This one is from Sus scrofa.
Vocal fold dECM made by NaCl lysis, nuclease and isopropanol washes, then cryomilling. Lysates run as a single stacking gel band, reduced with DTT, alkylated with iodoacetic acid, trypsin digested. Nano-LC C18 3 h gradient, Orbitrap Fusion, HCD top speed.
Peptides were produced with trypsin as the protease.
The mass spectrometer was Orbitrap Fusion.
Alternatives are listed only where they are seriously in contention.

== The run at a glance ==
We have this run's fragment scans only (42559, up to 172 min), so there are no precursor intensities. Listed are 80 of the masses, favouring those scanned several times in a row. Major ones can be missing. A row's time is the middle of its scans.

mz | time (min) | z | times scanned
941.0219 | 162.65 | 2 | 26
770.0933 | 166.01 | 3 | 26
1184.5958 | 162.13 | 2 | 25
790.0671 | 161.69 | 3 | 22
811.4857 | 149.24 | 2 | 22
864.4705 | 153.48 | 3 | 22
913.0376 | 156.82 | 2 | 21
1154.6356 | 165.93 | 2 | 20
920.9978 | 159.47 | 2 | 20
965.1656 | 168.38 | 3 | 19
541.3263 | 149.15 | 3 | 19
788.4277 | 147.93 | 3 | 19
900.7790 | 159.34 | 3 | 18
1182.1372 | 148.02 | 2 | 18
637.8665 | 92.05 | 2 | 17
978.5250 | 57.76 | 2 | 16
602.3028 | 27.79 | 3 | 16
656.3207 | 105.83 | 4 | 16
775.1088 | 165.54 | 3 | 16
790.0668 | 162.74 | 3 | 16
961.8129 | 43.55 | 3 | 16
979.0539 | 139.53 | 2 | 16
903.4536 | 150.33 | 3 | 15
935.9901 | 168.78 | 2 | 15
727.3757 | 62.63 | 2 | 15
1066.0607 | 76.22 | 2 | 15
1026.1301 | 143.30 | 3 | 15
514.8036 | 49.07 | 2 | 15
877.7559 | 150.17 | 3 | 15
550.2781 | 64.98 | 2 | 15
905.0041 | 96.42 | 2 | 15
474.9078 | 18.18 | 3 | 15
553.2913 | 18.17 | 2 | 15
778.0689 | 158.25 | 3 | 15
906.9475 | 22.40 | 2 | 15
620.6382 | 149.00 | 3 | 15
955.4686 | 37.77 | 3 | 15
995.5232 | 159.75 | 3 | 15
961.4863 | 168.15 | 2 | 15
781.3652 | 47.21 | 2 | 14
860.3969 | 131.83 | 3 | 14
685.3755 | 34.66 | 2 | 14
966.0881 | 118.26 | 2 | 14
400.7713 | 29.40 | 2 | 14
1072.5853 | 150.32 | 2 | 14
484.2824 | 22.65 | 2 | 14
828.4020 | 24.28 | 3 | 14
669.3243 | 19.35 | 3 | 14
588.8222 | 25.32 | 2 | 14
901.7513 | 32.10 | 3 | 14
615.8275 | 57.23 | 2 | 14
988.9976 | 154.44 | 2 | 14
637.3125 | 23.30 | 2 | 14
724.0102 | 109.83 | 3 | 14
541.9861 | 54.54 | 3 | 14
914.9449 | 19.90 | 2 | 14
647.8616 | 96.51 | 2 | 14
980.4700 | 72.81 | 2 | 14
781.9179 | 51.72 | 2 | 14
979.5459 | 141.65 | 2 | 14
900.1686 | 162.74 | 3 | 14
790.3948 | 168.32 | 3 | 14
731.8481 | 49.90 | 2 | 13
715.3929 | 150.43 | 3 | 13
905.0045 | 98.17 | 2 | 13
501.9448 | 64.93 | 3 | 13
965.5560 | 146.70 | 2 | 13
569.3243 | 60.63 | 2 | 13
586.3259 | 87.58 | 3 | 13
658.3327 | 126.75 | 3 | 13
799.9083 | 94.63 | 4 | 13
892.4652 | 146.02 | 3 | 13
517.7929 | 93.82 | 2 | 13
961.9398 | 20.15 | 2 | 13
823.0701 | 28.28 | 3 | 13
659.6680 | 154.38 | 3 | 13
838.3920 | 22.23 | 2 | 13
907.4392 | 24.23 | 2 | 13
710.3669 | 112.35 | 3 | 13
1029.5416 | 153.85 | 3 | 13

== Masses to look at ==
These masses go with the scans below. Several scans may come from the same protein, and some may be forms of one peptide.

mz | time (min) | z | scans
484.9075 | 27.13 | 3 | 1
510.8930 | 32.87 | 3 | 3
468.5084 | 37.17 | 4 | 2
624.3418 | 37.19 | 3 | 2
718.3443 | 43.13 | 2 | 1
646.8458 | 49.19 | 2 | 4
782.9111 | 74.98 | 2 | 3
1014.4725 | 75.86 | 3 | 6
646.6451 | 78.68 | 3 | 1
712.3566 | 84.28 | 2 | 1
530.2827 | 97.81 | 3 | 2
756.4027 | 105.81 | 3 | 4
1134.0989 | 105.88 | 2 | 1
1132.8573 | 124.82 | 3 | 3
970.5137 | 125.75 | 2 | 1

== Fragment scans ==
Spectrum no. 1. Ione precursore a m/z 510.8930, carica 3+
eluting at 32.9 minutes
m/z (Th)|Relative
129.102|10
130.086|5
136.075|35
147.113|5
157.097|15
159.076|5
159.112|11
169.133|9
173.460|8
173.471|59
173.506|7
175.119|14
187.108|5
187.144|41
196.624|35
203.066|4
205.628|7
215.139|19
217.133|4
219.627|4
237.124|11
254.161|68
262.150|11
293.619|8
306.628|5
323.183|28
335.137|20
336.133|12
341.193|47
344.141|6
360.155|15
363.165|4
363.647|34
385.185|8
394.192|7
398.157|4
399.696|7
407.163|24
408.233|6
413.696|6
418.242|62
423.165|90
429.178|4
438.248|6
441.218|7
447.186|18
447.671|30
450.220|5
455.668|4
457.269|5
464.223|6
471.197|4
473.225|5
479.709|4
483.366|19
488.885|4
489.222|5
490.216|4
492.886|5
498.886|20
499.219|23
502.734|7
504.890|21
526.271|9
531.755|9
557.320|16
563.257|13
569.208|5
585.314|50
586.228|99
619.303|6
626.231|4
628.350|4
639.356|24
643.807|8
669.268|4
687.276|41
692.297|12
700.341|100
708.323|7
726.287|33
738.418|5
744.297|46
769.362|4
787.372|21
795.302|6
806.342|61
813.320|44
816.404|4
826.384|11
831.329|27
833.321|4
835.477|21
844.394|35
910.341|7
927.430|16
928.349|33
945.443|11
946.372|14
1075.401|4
Peptide: RPSPFDSGTYSC(+58.01)R (secure, 99%)
From: Myosin-binding protein C, fast-type (A0A8D1L1H3)
Fragment ions:
mz,ion
136.075,immonium Y
159.076,GT internal
175.119,y1
203.066,DS internal
219.627,b4²⁺
254.161,b2
293.619,y4²⁺
323.183,b3-H2O
335.137,y5-H2O²⁺
336.133,y2
341.193,b3
344.141,y5²⁺
360.155,PFD internal
363.647,y6-H2O²⁺
385.185,b7-H2O²⁺
394.192,b7²⁺
407.163,y7-H2O²⁺
413.696,b8-H2O²⁺
423.165,y3
438.248,b4
447.186,SPFD internal
464.223,b9-H2O²⁺
473.225,b9²⁺
504.890,precursor-H2O³⁺
557.320,a5
585.314,b5
586.228,y4
669.268,y5-H2O
687.276,y5
700.341,b6
726.287,y6-H2O
744.297,y6
769.362,b7-H2O
787.372,b7
813.320,y7-H2O
816.404,a8
826.384,b8-H2O
831.329,y7
844.394,b8
927.430,b9-H2O
928.349,y8-H2O
945.443,b9

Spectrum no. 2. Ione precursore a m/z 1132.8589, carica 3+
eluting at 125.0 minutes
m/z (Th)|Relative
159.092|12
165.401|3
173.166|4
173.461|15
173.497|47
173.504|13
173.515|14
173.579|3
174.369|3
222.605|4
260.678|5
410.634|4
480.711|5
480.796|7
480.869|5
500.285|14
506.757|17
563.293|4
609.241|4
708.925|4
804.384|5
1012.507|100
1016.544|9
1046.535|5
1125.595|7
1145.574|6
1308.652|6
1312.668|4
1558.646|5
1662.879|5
Peptide: IGAGGIDGYLVEYC(+58.01)VEGSDEWIPANTEPVER (uncertain, 60%)
From: Myosin-binding protein C, fast-type (A0A8D1L1H3), if the peptide is right
Fragment ions:
mz,ion
159.092,immonium W
500.285,y4
506.757,y9²⁺
563.293,y10²⁺
804.384,b9
1012.507,y9
1016.544,b11
1125.595,y10
1145.574,b12
1308.652,b13

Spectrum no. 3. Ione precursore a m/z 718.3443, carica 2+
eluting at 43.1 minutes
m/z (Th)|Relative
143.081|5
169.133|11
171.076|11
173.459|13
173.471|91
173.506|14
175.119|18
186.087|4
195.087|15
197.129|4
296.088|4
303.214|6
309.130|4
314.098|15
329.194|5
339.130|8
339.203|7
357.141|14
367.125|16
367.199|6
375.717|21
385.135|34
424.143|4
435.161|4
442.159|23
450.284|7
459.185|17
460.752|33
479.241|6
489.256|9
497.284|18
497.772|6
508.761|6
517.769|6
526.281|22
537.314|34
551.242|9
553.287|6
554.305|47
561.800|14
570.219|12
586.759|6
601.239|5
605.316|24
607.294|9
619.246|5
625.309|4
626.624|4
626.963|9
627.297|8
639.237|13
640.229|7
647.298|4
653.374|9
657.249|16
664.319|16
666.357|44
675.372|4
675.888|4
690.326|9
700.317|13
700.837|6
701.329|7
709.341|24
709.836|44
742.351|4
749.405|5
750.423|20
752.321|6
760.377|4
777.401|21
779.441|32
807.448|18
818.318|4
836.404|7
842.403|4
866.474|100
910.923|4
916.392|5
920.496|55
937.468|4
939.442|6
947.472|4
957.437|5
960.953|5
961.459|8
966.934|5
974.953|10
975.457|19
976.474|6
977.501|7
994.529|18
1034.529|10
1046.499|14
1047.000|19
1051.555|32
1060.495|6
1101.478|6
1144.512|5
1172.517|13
Peptide: (-17.03)-QDSAGQSLESFKR (secure, 99%)
From: Myosin-binding protein C, fast-type (A0A8D1L1H3)
Fragment ions:
mz,ion
175.119,y1
186.087,GQ internal
296.088,b3-H2O
303.214,y2
314.098,b3
357.141,a4
367.125,b4-H2O
385.135,b4
424.143,b5-H2O
442.159,b5
450.284,y3
489.256,y8-NH3²⁺
497.772,y8²⁺
517.769,y9-NH3²⁺
526.281,y9²⁺
537.314,y4
553.287,y10-NH3²⁺
561.800,y10²⁺
570.219,b6
605.316,y11²⁺
639.237,b7-H2O
657.249,b7
666.357,y5
709.341,precursor-H2O²⁺
709.836,precursor-NH3²⁺
752.321,b8-H2O
779.441,y6
866.474,y7
977.501,y8-NH3
994.529,y8
1034.529,y9-NH3
1051.555,y9

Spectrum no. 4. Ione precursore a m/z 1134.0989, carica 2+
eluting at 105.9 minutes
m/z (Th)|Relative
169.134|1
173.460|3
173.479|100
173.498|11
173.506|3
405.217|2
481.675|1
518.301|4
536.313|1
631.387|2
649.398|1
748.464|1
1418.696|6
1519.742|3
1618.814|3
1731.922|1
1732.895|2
Peptide: EPPVLIVTPLEDQQVYVGDR (uncertain, 60%)
From: Myosin-binding protein C, fast-type (A0A8D1L1H3), if the peptide is right
Fragment ions:
mz,ion
405.217,b4-H2O
518.301,b5-H2O
536.313,b5
631.387,b6-H2O
649.398,b6
748.464,b7
1418.696,y12
1519.742,y13
1618.814,y14
1731.922,y15

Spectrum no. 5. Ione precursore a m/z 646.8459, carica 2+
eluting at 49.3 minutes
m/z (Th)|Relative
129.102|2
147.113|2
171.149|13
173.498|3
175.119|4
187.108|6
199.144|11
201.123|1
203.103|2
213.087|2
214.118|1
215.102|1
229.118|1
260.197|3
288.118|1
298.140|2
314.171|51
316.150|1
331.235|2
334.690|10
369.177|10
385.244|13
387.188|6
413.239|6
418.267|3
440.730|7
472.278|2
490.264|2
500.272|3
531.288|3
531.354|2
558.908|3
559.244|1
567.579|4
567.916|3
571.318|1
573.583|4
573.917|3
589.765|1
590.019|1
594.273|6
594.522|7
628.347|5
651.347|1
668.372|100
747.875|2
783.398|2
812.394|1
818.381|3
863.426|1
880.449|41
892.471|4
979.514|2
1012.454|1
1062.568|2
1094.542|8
Peptide: VVDVPDPPEAVR (secure, 99%)
From: Myosin-binding protein C, fast-type (A0A8D1L1H3)
Fragment ions:
mz,ion
171.149,a2
175.119,y1
187.108,VD-CO internal
199.144,b2
213.087,PD internal
215.102,VD internal
298.140,PEA internal
314.171,b3
334.690,y6²⁺
385.244,a4
413.239,b4
440.730,y8²⁺
490.264,y9²⁺
571.318,y5
651.347,y6-NH3
668.372,y6
783.398,y7
863.426,y8-NH3
880.449,y8
979.514,y9
1094.542,y10

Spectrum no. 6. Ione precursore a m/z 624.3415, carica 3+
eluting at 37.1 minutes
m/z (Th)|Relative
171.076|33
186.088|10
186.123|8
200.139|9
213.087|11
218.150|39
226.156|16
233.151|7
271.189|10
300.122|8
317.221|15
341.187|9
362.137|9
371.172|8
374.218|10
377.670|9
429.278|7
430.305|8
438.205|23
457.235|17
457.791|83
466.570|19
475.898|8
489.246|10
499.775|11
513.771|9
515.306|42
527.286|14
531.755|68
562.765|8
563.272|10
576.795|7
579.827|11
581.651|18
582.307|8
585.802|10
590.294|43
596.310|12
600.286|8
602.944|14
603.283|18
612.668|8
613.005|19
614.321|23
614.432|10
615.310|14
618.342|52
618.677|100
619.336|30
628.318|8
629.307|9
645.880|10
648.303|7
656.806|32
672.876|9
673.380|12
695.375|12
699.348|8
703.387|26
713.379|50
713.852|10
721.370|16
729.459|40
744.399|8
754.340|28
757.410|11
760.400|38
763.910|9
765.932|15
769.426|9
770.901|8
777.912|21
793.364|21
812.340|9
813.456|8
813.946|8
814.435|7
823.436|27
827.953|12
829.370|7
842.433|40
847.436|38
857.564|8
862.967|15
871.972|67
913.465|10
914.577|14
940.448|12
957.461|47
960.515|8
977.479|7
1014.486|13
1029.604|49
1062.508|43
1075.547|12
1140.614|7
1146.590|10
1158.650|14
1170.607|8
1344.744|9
Peptide: KPDSVSVEN(+0.98)GKDALIVAK (secure, 99%)
From: Myosin-binding protein C, fast-type (A0A8D1L1H3)
Fragment ions:
mz,ion
186.123,GK internal
200.139,y2-H2O
213.087,PD internal
218.150,y2
226.156,b2
300.122,PDS internal
317.221,y3
341.187,b3
429.278,y8²⁺
430.305,y4
457.791,y9²⁺
515.306,y10²⁺
527.286,b5
563.272,b11-NH3²⁺
579.827,y11²⁺
581.651,y17³⁺
596.310,b6-H2O
614.321,b6
614.432,y6
618.342,precursor-H2O³⁺
618.677,precursor-NH3³⁺
629.307,b12²⁺
672.876,y13²⁺
673.380,y13²⁺ 13C
695.375,b7-H2O
713.379,b7
721.370,b14²⁺
729.459,y7
757.410,y15-NH3²⁺
765.932,y15²⁺
777.912,b15²⁺
814.435,y16-H2O²⁺
823.436,y16²⁺
842.433,b8
857.564,y8
862.967,b17²⁺
871.972,y17²⁺
914.577,y9
940.448,b9-NH3
957.461,b9
1014.486,b10
1029.604,y10
1158.650,y11
1344.744,y13

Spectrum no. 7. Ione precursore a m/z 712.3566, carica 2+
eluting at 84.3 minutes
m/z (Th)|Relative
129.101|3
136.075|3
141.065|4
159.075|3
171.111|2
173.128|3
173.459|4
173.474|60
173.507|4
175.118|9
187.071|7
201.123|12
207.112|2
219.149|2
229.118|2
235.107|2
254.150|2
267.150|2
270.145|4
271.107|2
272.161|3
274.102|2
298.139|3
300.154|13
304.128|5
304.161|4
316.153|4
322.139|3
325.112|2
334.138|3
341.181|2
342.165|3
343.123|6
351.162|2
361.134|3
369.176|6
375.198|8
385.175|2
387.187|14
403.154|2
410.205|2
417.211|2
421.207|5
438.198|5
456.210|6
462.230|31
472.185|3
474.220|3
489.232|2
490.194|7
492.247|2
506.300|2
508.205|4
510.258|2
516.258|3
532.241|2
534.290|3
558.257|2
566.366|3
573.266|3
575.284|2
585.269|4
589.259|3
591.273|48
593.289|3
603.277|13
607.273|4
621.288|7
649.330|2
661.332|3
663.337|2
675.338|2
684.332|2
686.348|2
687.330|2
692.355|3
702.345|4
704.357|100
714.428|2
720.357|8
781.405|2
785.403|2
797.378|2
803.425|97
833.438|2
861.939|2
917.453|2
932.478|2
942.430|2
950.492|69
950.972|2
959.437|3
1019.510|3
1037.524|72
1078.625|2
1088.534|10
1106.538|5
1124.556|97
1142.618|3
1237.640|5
Peptide: ADISSFVIESAER (secure, 99%)
From: Myosin-binding protein C, fast-type (A0A8D1L1H3)
Fragment ions:
mz,ion
159.075,a2
173.128,IS-CO internal
175.118,y1
187.071,b2
201.123,IS internal
207.112,SF-CO internal
229.118,DI internal
235.107,SF internal
272.161,a3
300.154,b3
304.128,SSF-H2O internal
304.161,y2
322.139,SSF internal
369.176,b4-H2O
375.198,y3
387.187,b4
421.207,SSFV internal
456.210,b5-H2O
462.230,y4
474.220,b5
510.258,y9-H2O²⁺
573.266,y5-H2O
591.273,y5
593.289,a6
603.277,b6-H2O
621.288,b6
686.348,y6-H2O
687.330,y6-NH3
702.345,b7-H2O
704.357,y6
720.357,b7
803.425,y7
833.438,b8
932.478,y8-H2O
950.492,y8
1019.510,y9-H2O
1037.524,y9
1106.538,y10-H2O
1124.556,y10
1237.640,y11

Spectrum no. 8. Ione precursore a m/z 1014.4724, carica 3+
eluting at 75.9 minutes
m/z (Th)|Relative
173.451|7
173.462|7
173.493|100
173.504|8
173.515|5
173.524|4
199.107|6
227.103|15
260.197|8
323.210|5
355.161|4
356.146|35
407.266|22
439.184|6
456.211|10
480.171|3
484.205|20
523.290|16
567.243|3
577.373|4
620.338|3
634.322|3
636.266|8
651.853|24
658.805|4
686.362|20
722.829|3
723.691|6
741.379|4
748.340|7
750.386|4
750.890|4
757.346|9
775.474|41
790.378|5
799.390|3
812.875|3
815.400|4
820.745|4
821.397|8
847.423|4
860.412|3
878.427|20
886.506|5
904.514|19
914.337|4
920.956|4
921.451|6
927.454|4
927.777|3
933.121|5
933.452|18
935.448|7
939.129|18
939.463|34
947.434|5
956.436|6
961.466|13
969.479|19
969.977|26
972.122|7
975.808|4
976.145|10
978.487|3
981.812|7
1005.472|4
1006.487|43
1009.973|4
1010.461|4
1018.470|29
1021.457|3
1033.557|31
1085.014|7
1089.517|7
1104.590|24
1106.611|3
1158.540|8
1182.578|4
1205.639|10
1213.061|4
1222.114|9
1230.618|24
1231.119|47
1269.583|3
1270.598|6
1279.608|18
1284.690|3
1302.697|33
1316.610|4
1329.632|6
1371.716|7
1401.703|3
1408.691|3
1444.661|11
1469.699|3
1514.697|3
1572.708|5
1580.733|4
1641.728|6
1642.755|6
Peptide: GAPEEPPKEAPPEDQS(+79.97)PTAEEPTGIFLK (secure, 99%)
From: Myosin-binding protein C, fast-type (A0A8D1L1H3)
Fragment ions:
mz,ion
199.107,PT internal
227.103,PE internal
260.197,y2
323.210,PPK internal
355.161,b4
356.146,PEE internal
407.266,y3
439.184,PPED internal
456.211,a5
484.205,b5
523.290,PPKEA internal
567.243,PPEDQ internal
577.373,y5
620.338,PPKEAP internal
651.853,y12²⁺
686.362,y13-H3PO4²⁺
722.829,b14²⁺
750.386,y14-H3PO4²⁺
750.890,y14-H3PO4²⁺ 13C
775.474,y7
790.378,y14-H2O²⁺
799.390,y14²⁺
886.506,y8-H2O
904.514,y8
920.956,y17-H3PO4²⁺
921.451,y17-H3PO4²⁺ 13C
935.448,b9
969.479,y18-H3PO4²⁺
969.977,y18-H3PO4²⁺ 13C
978.487,a10
981.812,precursor-H3PO4³⁺
1006.487,b10
1018.470,y18²⁺
1033.557,y9
1104.590,y10
1182.578,b12-H2O
1205.639,y11
1230.618,y23-H3PO4²⁺
1231.119,y23-H3PO4²⁺ 13C
1270.598,y23-H2O²⁺
1279.608,y23²⁺
1284.690,y12-H2O
1302.697,y12
1329.632,b13
1371.716,y13-H3PO4
1444.661,b14
1469.699,y13
1572.708,b15
1580.733,y14-NH3
1641.728,b16-H3PO4

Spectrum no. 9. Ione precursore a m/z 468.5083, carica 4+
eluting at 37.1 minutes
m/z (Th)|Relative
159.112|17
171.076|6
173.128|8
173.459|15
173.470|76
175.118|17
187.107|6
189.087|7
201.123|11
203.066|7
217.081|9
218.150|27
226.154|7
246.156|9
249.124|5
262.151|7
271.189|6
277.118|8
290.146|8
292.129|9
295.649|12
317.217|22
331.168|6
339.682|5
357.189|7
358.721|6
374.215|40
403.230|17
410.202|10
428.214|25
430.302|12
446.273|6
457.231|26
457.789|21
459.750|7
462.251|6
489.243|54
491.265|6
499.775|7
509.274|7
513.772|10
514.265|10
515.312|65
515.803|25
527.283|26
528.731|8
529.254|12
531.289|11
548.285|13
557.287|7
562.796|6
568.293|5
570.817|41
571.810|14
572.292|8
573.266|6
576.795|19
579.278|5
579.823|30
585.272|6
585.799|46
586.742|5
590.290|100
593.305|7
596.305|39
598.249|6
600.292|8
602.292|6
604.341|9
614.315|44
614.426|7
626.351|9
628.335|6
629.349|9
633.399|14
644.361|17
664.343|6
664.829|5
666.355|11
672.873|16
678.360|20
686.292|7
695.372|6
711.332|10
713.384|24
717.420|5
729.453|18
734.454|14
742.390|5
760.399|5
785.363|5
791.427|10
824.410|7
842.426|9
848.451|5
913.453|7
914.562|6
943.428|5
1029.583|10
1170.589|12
The same neutral mass as scan 6, at another charge and at about the same time. Recurring here: that scan's y4, y6, y7, y9, y9²⁺, y10, y11²⁺ and y13²⁺.
Peptide: KPDSVSVEN(+0.98)GKDALIVAK (secure, 99%)
From: Myosin-binding protein C, fast-type (A0A8D1L1H3)
Fragment ions:
mz,ion
159.112,y3²⁺
201.123,y2-NH3
218.150,y2
226.154,b2
317.217,y3
357.189,b7²⁺
410.202,b4-H2O
428.214,b4
430.302,y4
457.789,y9²⁺
509.274,b5-H2O
527.283,b5
570.817,y11-H2O²⁺
579.823,y11²⁺
596.305,b6-H2O
614.315,b6
614.426,y6
629.349,y12²⁺
664.829,b13²⁺
672.873,y13²⁺
695.372,b7-H2O
713.384,b7
729.453,y7
824.410,b8-H2O
842.426,b8
914.562,y9
1029.583,y10

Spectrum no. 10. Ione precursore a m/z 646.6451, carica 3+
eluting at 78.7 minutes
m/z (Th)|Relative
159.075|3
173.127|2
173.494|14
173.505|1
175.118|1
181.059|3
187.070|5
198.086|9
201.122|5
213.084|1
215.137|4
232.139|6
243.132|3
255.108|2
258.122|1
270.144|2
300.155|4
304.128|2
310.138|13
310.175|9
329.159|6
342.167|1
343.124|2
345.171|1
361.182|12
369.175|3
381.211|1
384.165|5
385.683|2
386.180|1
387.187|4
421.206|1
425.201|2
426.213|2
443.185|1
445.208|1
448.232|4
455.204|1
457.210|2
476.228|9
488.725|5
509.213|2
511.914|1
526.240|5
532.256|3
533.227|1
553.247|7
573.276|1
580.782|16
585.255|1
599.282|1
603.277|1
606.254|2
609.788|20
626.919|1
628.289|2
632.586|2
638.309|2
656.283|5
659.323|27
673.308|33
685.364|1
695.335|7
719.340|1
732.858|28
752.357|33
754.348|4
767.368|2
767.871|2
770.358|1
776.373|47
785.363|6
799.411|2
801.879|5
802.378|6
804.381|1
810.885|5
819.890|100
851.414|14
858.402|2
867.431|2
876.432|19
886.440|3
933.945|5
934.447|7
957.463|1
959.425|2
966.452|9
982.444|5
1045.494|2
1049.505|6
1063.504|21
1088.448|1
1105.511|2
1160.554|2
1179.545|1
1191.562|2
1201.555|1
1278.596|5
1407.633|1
Relative to scan 7, this peptide measures about 514.21 Da heavier. The peaks in common include that scan's b2, b3, b4 and y1.
Peptide: ADISSFVIESAERGDEGR (secure, 99%)
From: Myosin-binding protein C, fast-type (A0A8D1L1H3)
Fragment ions:
mz,ion
159.075,a2
173.127,IS-CO internal
175.118,y1
187.070,b2
201.122,IS internal
215.137,IE-CO internal
232.139,y2
243.132,IE internal
300.155,b3
329.159,RGD internal
345.171,y6²⁺
361.182,y3
369.175,b4-H2O
387.187,b4
421.206,SSFV internal
445.208,y8²⁺
488.725,y9²⁺
533.227,y5
553.247,y10²⁺
603.277,b6-H2O
609.788,y11²⁺
659.323,y12²⁺
732.858,y13²⁺
767.368,y14-H2O²⁺
767.871,y14-H2O²⁺ 13C
776.373,y14²⁺
810.885,y15-H2O²⁺
819.890,y15²⁺
867.431,y16-H2O²⁺
876.432,y16²⁺
933.945,y17²⁺
934.447,y17²⁺ 13C
959.425,y9-NH3
1049.505,b10

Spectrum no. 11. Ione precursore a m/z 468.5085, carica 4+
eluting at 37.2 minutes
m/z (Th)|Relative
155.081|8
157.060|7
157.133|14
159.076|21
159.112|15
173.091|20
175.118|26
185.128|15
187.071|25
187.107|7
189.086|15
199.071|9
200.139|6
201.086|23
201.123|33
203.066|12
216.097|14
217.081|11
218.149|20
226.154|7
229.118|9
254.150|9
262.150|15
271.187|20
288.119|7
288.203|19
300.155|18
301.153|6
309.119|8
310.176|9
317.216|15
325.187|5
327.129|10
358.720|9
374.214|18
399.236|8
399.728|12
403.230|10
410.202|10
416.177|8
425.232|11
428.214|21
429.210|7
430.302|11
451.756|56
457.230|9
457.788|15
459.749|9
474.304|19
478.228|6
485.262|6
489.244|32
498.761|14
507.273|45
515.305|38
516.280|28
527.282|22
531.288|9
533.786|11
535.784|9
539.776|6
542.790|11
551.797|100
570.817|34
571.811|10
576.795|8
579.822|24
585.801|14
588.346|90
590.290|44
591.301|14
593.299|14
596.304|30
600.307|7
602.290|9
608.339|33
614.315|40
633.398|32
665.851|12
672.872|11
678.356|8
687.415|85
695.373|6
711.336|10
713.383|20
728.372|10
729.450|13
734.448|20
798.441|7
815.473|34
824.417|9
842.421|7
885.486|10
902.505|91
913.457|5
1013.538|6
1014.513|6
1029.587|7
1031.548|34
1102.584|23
The same precursor as scan 9 and at about the same time. Shared peaks include that scan's y3, y3²⁺, y4, y7, y9²⁺, y10, y11²⁺ and y13²⁺.
Peptide: KPDSVSVEN(+0.98)GKDALIVAK (secure, 99%)
From: Myosin-binding protein C, fast-type (A0A8D1L1H3)
Fragment ions:
mz,ion
159.112,y3²⁺
200.139,y2-H2O
201.123,y2-NH3
218.149,y2
226.154,b2
300.155,DAL internal
301.153,N(+0.98)GK internal
317.216,y3
410.202,b4-H2O
416.177,N(+0.98)GKD internal
428.214,b4
430.302,y4
457.788,y9²⁺
515.305,y10²⁺
527.282,b5
570.817,y11-H2O²⁺
579.822,y11²⁺
596.304,b6-H2O
614.315,b6
672.872,y13²⁺
695.373,b7-H2O
713.383,b7
729.450,y7
824.417,b8-H2O
842.421,b8
1029.587,y10

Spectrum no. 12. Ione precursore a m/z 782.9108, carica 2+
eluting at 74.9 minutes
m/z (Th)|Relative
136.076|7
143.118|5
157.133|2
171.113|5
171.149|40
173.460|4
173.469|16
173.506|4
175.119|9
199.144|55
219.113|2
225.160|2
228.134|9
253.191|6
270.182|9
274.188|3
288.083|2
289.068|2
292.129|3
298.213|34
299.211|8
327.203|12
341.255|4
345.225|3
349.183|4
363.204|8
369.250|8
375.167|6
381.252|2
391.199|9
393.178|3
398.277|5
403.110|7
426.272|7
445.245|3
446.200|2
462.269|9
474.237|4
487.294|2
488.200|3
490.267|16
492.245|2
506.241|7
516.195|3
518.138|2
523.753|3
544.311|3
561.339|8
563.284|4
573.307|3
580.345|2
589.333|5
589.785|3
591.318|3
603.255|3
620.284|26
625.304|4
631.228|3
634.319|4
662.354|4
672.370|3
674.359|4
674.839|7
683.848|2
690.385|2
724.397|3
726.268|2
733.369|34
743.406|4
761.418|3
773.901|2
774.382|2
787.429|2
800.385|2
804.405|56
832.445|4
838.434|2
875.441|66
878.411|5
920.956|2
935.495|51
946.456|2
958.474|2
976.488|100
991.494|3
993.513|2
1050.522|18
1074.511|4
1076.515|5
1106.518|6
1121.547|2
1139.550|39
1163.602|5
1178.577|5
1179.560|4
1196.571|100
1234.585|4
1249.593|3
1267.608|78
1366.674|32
Peptide: VVVAGYTAALNC(+58.01)AVR (secure, 99%)
From: Myosin-binding protein C, fast-type (A0A8D1L1H3)
Fragment ions:
mz,ion
136.076,immonium Y
143.118,VA-CO internal
171.113,VA internal
171.149,a2
175.119,y1
199.144,b2
228.134,LN internal
270.182,VVA internal
274.188,y2
292.129,AGY internal
298.213,b3
327.203,VVAG internal
341.255,a4
345.225,y3
369.250,b4
391.199,VAGY internal
393.178,AGYT internal
398.277,a5
426.272,b5
506.241,y4
561.339,a6
589.333,b6
589.785,y11-H2O²⁺
603.255,y5-NH3
620.284,y5
625.304,y12-H2O²⁺
634.319,y12²⁺
672.370,b7-H2O
674.839,y13-H2O²⁺
683.848,y13²⁺
690.385,b7
733.369,y6
743.406,b8-H2O
761.418,b8
773.901,precursor-H2O²⁺
804.405,y7
832.445,b9
875.441,y8
958.474,y9-H2O
976.488,y9
1121.547,y10-H2O
1139.550,y10
1178.577,y11-H2O
1179.560,y11-NH3
1196.571,y11
1249.593,y12-H2O
1267.608,y12
1366.674,y13

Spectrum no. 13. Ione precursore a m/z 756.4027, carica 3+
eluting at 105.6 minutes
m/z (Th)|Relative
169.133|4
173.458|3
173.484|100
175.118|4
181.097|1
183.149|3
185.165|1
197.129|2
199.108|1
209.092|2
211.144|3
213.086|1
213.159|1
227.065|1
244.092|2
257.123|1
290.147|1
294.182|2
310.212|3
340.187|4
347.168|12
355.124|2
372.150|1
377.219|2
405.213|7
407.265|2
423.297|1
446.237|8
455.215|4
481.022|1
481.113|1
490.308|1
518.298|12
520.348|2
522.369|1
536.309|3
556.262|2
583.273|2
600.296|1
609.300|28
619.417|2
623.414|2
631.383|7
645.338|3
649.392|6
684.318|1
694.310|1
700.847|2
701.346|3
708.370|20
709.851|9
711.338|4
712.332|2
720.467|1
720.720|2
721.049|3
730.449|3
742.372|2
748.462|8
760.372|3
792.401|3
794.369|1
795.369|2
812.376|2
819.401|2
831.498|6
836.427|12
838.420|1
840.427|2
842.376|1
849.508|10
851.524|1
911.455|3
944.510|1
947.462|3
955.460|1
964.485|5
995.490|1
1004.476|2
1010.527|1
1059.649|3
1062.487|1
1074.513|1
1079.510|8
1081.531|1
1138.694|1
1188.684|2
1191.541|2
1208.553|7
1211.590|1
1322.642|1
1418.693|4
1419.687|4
Peptide: EPPVLIVTPLEDQQVYVGDR (secure, 99%)
From: Myosin-binding protein C, fast-type (A0A8D1L1H3)
Fragment ions:
mz,ion
169.133,PV-CO internal
175.118,y1
183.149,PL-CO internal
185.165,VL-CO internal
197.129,PV internal
199.108,a2
209.092,b2-H2O
211.144,PL internal
213.159,VL internal
244.092,DQ internal
257.123,QQ internal
290.147,y2
294.182,PPV internal
310.212,PVL internal
340.187,PLE internal
347.168,y3
372.150,DQQ internal
405.213,b4-H2O
407.265,PPVL internal
423.297,PVLI internal
446.237,y4
455.215,PLED internal
518.298,b5-H2O
520.348,PPVLI internal
522.369,PVLIV internal
536.309,b5
583.273,PLEDQ internal
609.300,y5
619.417,PPVLIV internal
623.414,PVLIVT internal
631.383,b6-H2O
649.392,b6
700.847,y12-H2O²⁺
708.370,y6
709.851,y12²⁺
720.467,a7
730.449,b7-H2O
748.462,b7
760.372,y13²⁺
819.401,y7-NH3
831.498,b8-H2O
836.427,y7
849.508,b8
947.462,y8-NH3
964.485,y8
1059.649,b10
1062.487,y9-NH3
1079.510,y9
1188.684,b11
1191.541,y10-NH3
1208.553,y10
1418.693,y12
1419.687,y12 13C

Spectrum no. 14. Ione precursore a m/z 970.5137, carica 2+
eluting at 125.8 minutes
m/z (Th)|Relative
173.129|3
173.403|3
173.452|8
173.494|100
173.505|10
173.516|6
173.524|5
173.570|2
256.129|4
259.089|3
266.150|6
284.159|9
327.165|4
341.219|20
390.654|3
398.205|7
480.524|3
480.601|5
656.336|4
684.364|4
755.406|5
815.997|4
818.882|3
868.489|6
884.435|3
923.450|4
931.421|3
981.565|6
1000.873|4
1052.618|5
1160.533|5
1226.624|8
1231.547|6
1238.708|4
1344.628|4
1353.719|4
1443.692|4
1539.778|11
Peptide: VTTVGEDWAILVWEPPK (secure, 99%)
From: Myosin-binding protein C, fast-type (A0A8D1L1H3)
Fragment ions:
mz,ion
173.129,a2
284.159,b3-H2O
341.219,y3
656.336,y5
755.406,y6
868.489,y7
981.565,y8
1052.618,y9
1238.708,y10
1353.719,y11
1539.778,y13

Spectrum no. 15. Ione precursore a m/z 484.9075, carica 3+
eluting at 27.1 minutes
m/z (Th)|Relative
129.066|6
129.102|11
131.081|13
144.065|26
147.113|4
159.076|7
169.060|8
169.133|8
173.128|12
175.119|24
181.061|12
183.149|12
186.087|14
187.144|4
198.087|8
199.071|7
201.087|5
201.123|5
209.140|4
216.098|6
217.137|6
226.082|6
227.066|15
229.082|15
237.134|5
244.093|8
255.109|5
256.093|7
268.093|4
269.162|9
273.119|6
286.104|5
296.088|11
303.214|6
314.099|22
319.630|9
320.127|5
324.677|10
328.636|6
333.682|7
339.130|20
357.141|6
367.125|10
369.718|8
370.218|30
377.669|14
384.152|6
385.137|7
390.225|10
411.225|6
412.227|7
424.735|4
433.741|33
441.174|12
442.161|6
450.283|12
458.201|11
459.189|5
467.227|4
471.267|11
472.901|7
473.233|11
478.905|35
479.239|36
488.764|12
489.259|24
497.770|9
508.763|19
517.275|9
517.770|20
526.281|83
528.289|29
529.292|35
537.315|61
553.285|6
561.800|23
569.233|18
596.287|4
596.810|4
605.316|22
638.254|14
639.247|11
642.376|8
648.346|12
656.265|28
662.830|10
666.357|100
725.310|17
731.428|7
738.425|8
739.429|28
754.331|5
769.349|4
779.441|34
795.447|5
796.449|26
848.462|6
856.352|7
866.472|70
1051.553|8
Relative to scan 3, this peptide measures about 17.03 Da heavier. Recurring here: that scan's y5, y6, y7, y8²⁺, y9, y9²⁺, y10²⁺ and y11²⁺.
Peptide: QDSAGQSLESFKR (secure, 99%)
From: Myosin-binding protein C, fast-type (A0A8D1L1H3)
Fragment ions:
mz,ion
129.066,AG internal
131.081,SA-CO internal
159.076,SA internal
173.128,SL-CO internal
175.119,y1
186.087,GQ internal
201.123,SL internal
216.098,a2
226.082,b2-H2O
227.066,b2-NH3
244.093,b2
255.109,GQS-H2O internal
269.162,y4²⁺
273.119,GQS internal
303.214,y2
314.099,b3-NH3
324.677,y5-H2O²⁺
333.682,y5²⁺
384.152,b4-H2O
385.137,b4-NH3
390.225,y6²⁺
424.735,y7-H2O²⁺
433.741,y7²⁺
441.174,b5-H2O
442.161,b5-NH3
450.283,y3
478.905,precursor-H2O³⁺
479.239,precursor-H2O³⁺ 13C
488.764,y8-H2O²⁺
489.259,y8-NH3²⁺
497.770,y8²⁺
517.275,y9-H2O²⁺
517.770,y9-NH3²⁺
526.281,y9²⁺
537.315,y4
553.285,y10-NH3²⁺
561.800,y10²⁺
569.233,b6-H2O
605.316,y11²⁺
648.346,y5-H2O
656.265,b7-H2O
662.830,y12²⁺
666.357,y5
769.349,b8-H2O
779.441,y6
848.462,y7-H2O
866.472,y7
1051.553,y9

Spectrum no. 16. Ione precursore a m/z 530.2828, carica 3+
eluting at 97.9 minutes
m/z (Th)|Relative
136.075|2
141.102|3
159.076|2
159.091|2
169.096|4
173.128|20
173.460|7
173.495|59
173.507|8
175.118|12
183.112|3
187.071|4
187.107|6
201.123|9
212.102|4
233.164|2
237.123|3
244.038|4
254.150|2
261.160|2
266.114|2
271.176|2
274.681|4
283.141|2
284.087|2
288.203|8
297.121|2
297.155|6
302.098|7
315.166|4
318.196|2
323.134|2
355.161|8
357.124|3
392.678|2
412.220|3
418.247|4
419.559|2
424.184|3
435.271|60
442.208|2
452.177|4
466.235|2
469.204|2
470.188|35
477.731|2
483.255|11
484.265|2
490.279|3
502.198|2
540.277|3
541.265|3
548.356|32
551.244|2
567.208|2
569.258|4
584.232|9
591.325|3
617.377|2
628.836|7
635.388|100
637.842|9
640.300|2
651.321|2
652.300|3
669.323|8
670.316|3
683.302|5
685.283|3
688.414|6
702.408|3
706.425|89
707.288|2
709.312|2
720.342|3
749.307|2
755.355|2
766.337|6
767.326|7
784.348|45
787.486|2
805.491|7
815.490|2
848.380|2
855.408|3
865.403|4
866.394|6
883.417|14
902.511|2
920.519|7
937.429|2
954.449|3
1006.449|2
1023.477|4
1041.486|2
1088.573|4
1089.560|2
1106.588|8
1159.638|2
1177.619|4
Peptide: VTNPAGEDVASIFLR (secure, 99%)
From: Myosin-binding protein C, fast-type (A0A8D1L1H3)
Fragment ions:
mz,ion
141.102,PA-CO internal
159.076,AS internal
169.096,PA internal
173.128,a2
175.118,y1
183.112,b2-H2O
187.071,GE internal
201.123,b2
212.102,NP internal
233.164,IF-CO internal
261.160,IF internal
271.176,y2-NH3
274.681,y4²⁺
283.141,NPA internal
284.087,GED-H2O internal
288.203,y2
297.155,b3-H2O
302.098,GED internal
315.166,b3
318.196,y5²⁺
355.161,PAGE internal
412.220,b4
418.247,y3-NH3
435.271,y3
466.235,b5-NH3
470.188,PAGED internal
483.255,b5
540.277,b6
548.356,y4
569.258,PAGEDV internal
617.377,y5-H2O
628.836,y12-H2O²⁺
635.388,y5
637.842,y12²⁺
652.300,b7-NH3
669.323,b7
688.414,y6-H2O
706.425,y6
766.337,b8-H2O
767.326,b8-NH3
784.348,b8
787.486,y7-H2O
805.491,y7
865.403,b9-H2O
866.394,b9-NH3
883.417,b9
902.511,y8-H2O
920.519,y8
937.429,b10-NH3
954.449,b10
1023.477,b11-H2O
1041.486,b11
1088.573,y10-H2O
1089.560,y10-NH3
1106.588,y10
1177.619,y11

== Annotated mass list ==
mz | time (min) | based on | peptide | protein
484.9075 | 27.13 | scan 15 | QDSAGQSLESFKR | Myosin-binding protein C, fast-type (A0A8D1L1H3)
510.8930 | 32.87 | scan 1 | RPSPFDSGTYSC(+58.01)R | Myosin-binding protein C, fast-type (A0A8D1L1H3)
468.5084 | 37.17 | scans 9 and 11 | KPDSVSVEN(+0.98)GKDALIVAK | Myosin-binding protein C, fast-type (A0A8D1L1H3)
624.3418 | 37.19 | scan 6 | KPDSVSVEN(+0.98)GKDALIVAK | Myosin-binding protein C, fast-type (A0A8D1L1H3)
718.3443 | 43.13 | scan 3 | (-17.03)-QDSAGQSLESFKR | Myosin-binding protein C, fast-type (A0A8D1L1H3)
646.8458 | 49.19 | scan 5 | VVDVPDPPEAVR | Myosin-binding protein C, fast-type (A0A8D1L1H3)
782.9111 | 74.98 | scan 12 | VVVAGYTAALNC(+58.01)AVR | Myosin-binding protein C, fast-type (A0A8D1L1H3)
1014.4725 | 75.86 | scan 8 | GAPEEPPKEAPPEDQS(+79.97)PTAEEPTGIFLK | Myosin-binding protein C, fast-type (A0A8D1L1H3)
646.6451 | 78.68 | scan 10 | ADISSFVIESAERGDEGR | Myosin-binding protein C, fast-type (A0A8D1L1H3)
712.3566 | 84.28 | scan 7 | ADISSFVIESAER | Myosin-binding protein C, fast-type (A0A8D1L1H3)
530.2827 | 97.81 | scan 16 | VTNPAGEDVASIFLR | Myosin-binding protein C, fast-type (A0A8D1L1H3)
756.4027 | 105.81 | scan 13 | EPPVLIVTPLEDQQVYVGDR | Myosin-binding protein C, fast-type (A0A8D1L1H3)
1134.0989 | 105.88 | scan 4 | EPPVLIVTPLEDQQVYVGDR (uncertain) | Myosin-binding protein C, fast-type (A0A8D1L1H3), if the peptide is right
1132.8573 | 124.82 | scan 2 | IGAGGIDGYLVEYC(+58.01)VEGSDEWIPANTEPVER (uncertain) | Myosin-binding protein C, fast-type (A0A8D1L1H3), if the peptide is right
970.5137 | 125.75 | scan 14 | VTTVGEDWAILVWEPPK | Myosin-binding protein C, fast-type (A0A8D1L1H3)

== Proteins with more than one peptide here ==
- Scans 1, 3, 5, 6, 7, 8, 9, 10, 11, 12, 13, 14, 15 and 16: 11 peptides of Myosin-binding protein C, fast-type (A0A8D1L1H3). These scans cover residues 29-74, 158-170, 322-341, 577-594, 599-642, 1037-1051 and 1088-1100 of its 1190 residues. Scans 2 and 4 may belong here too.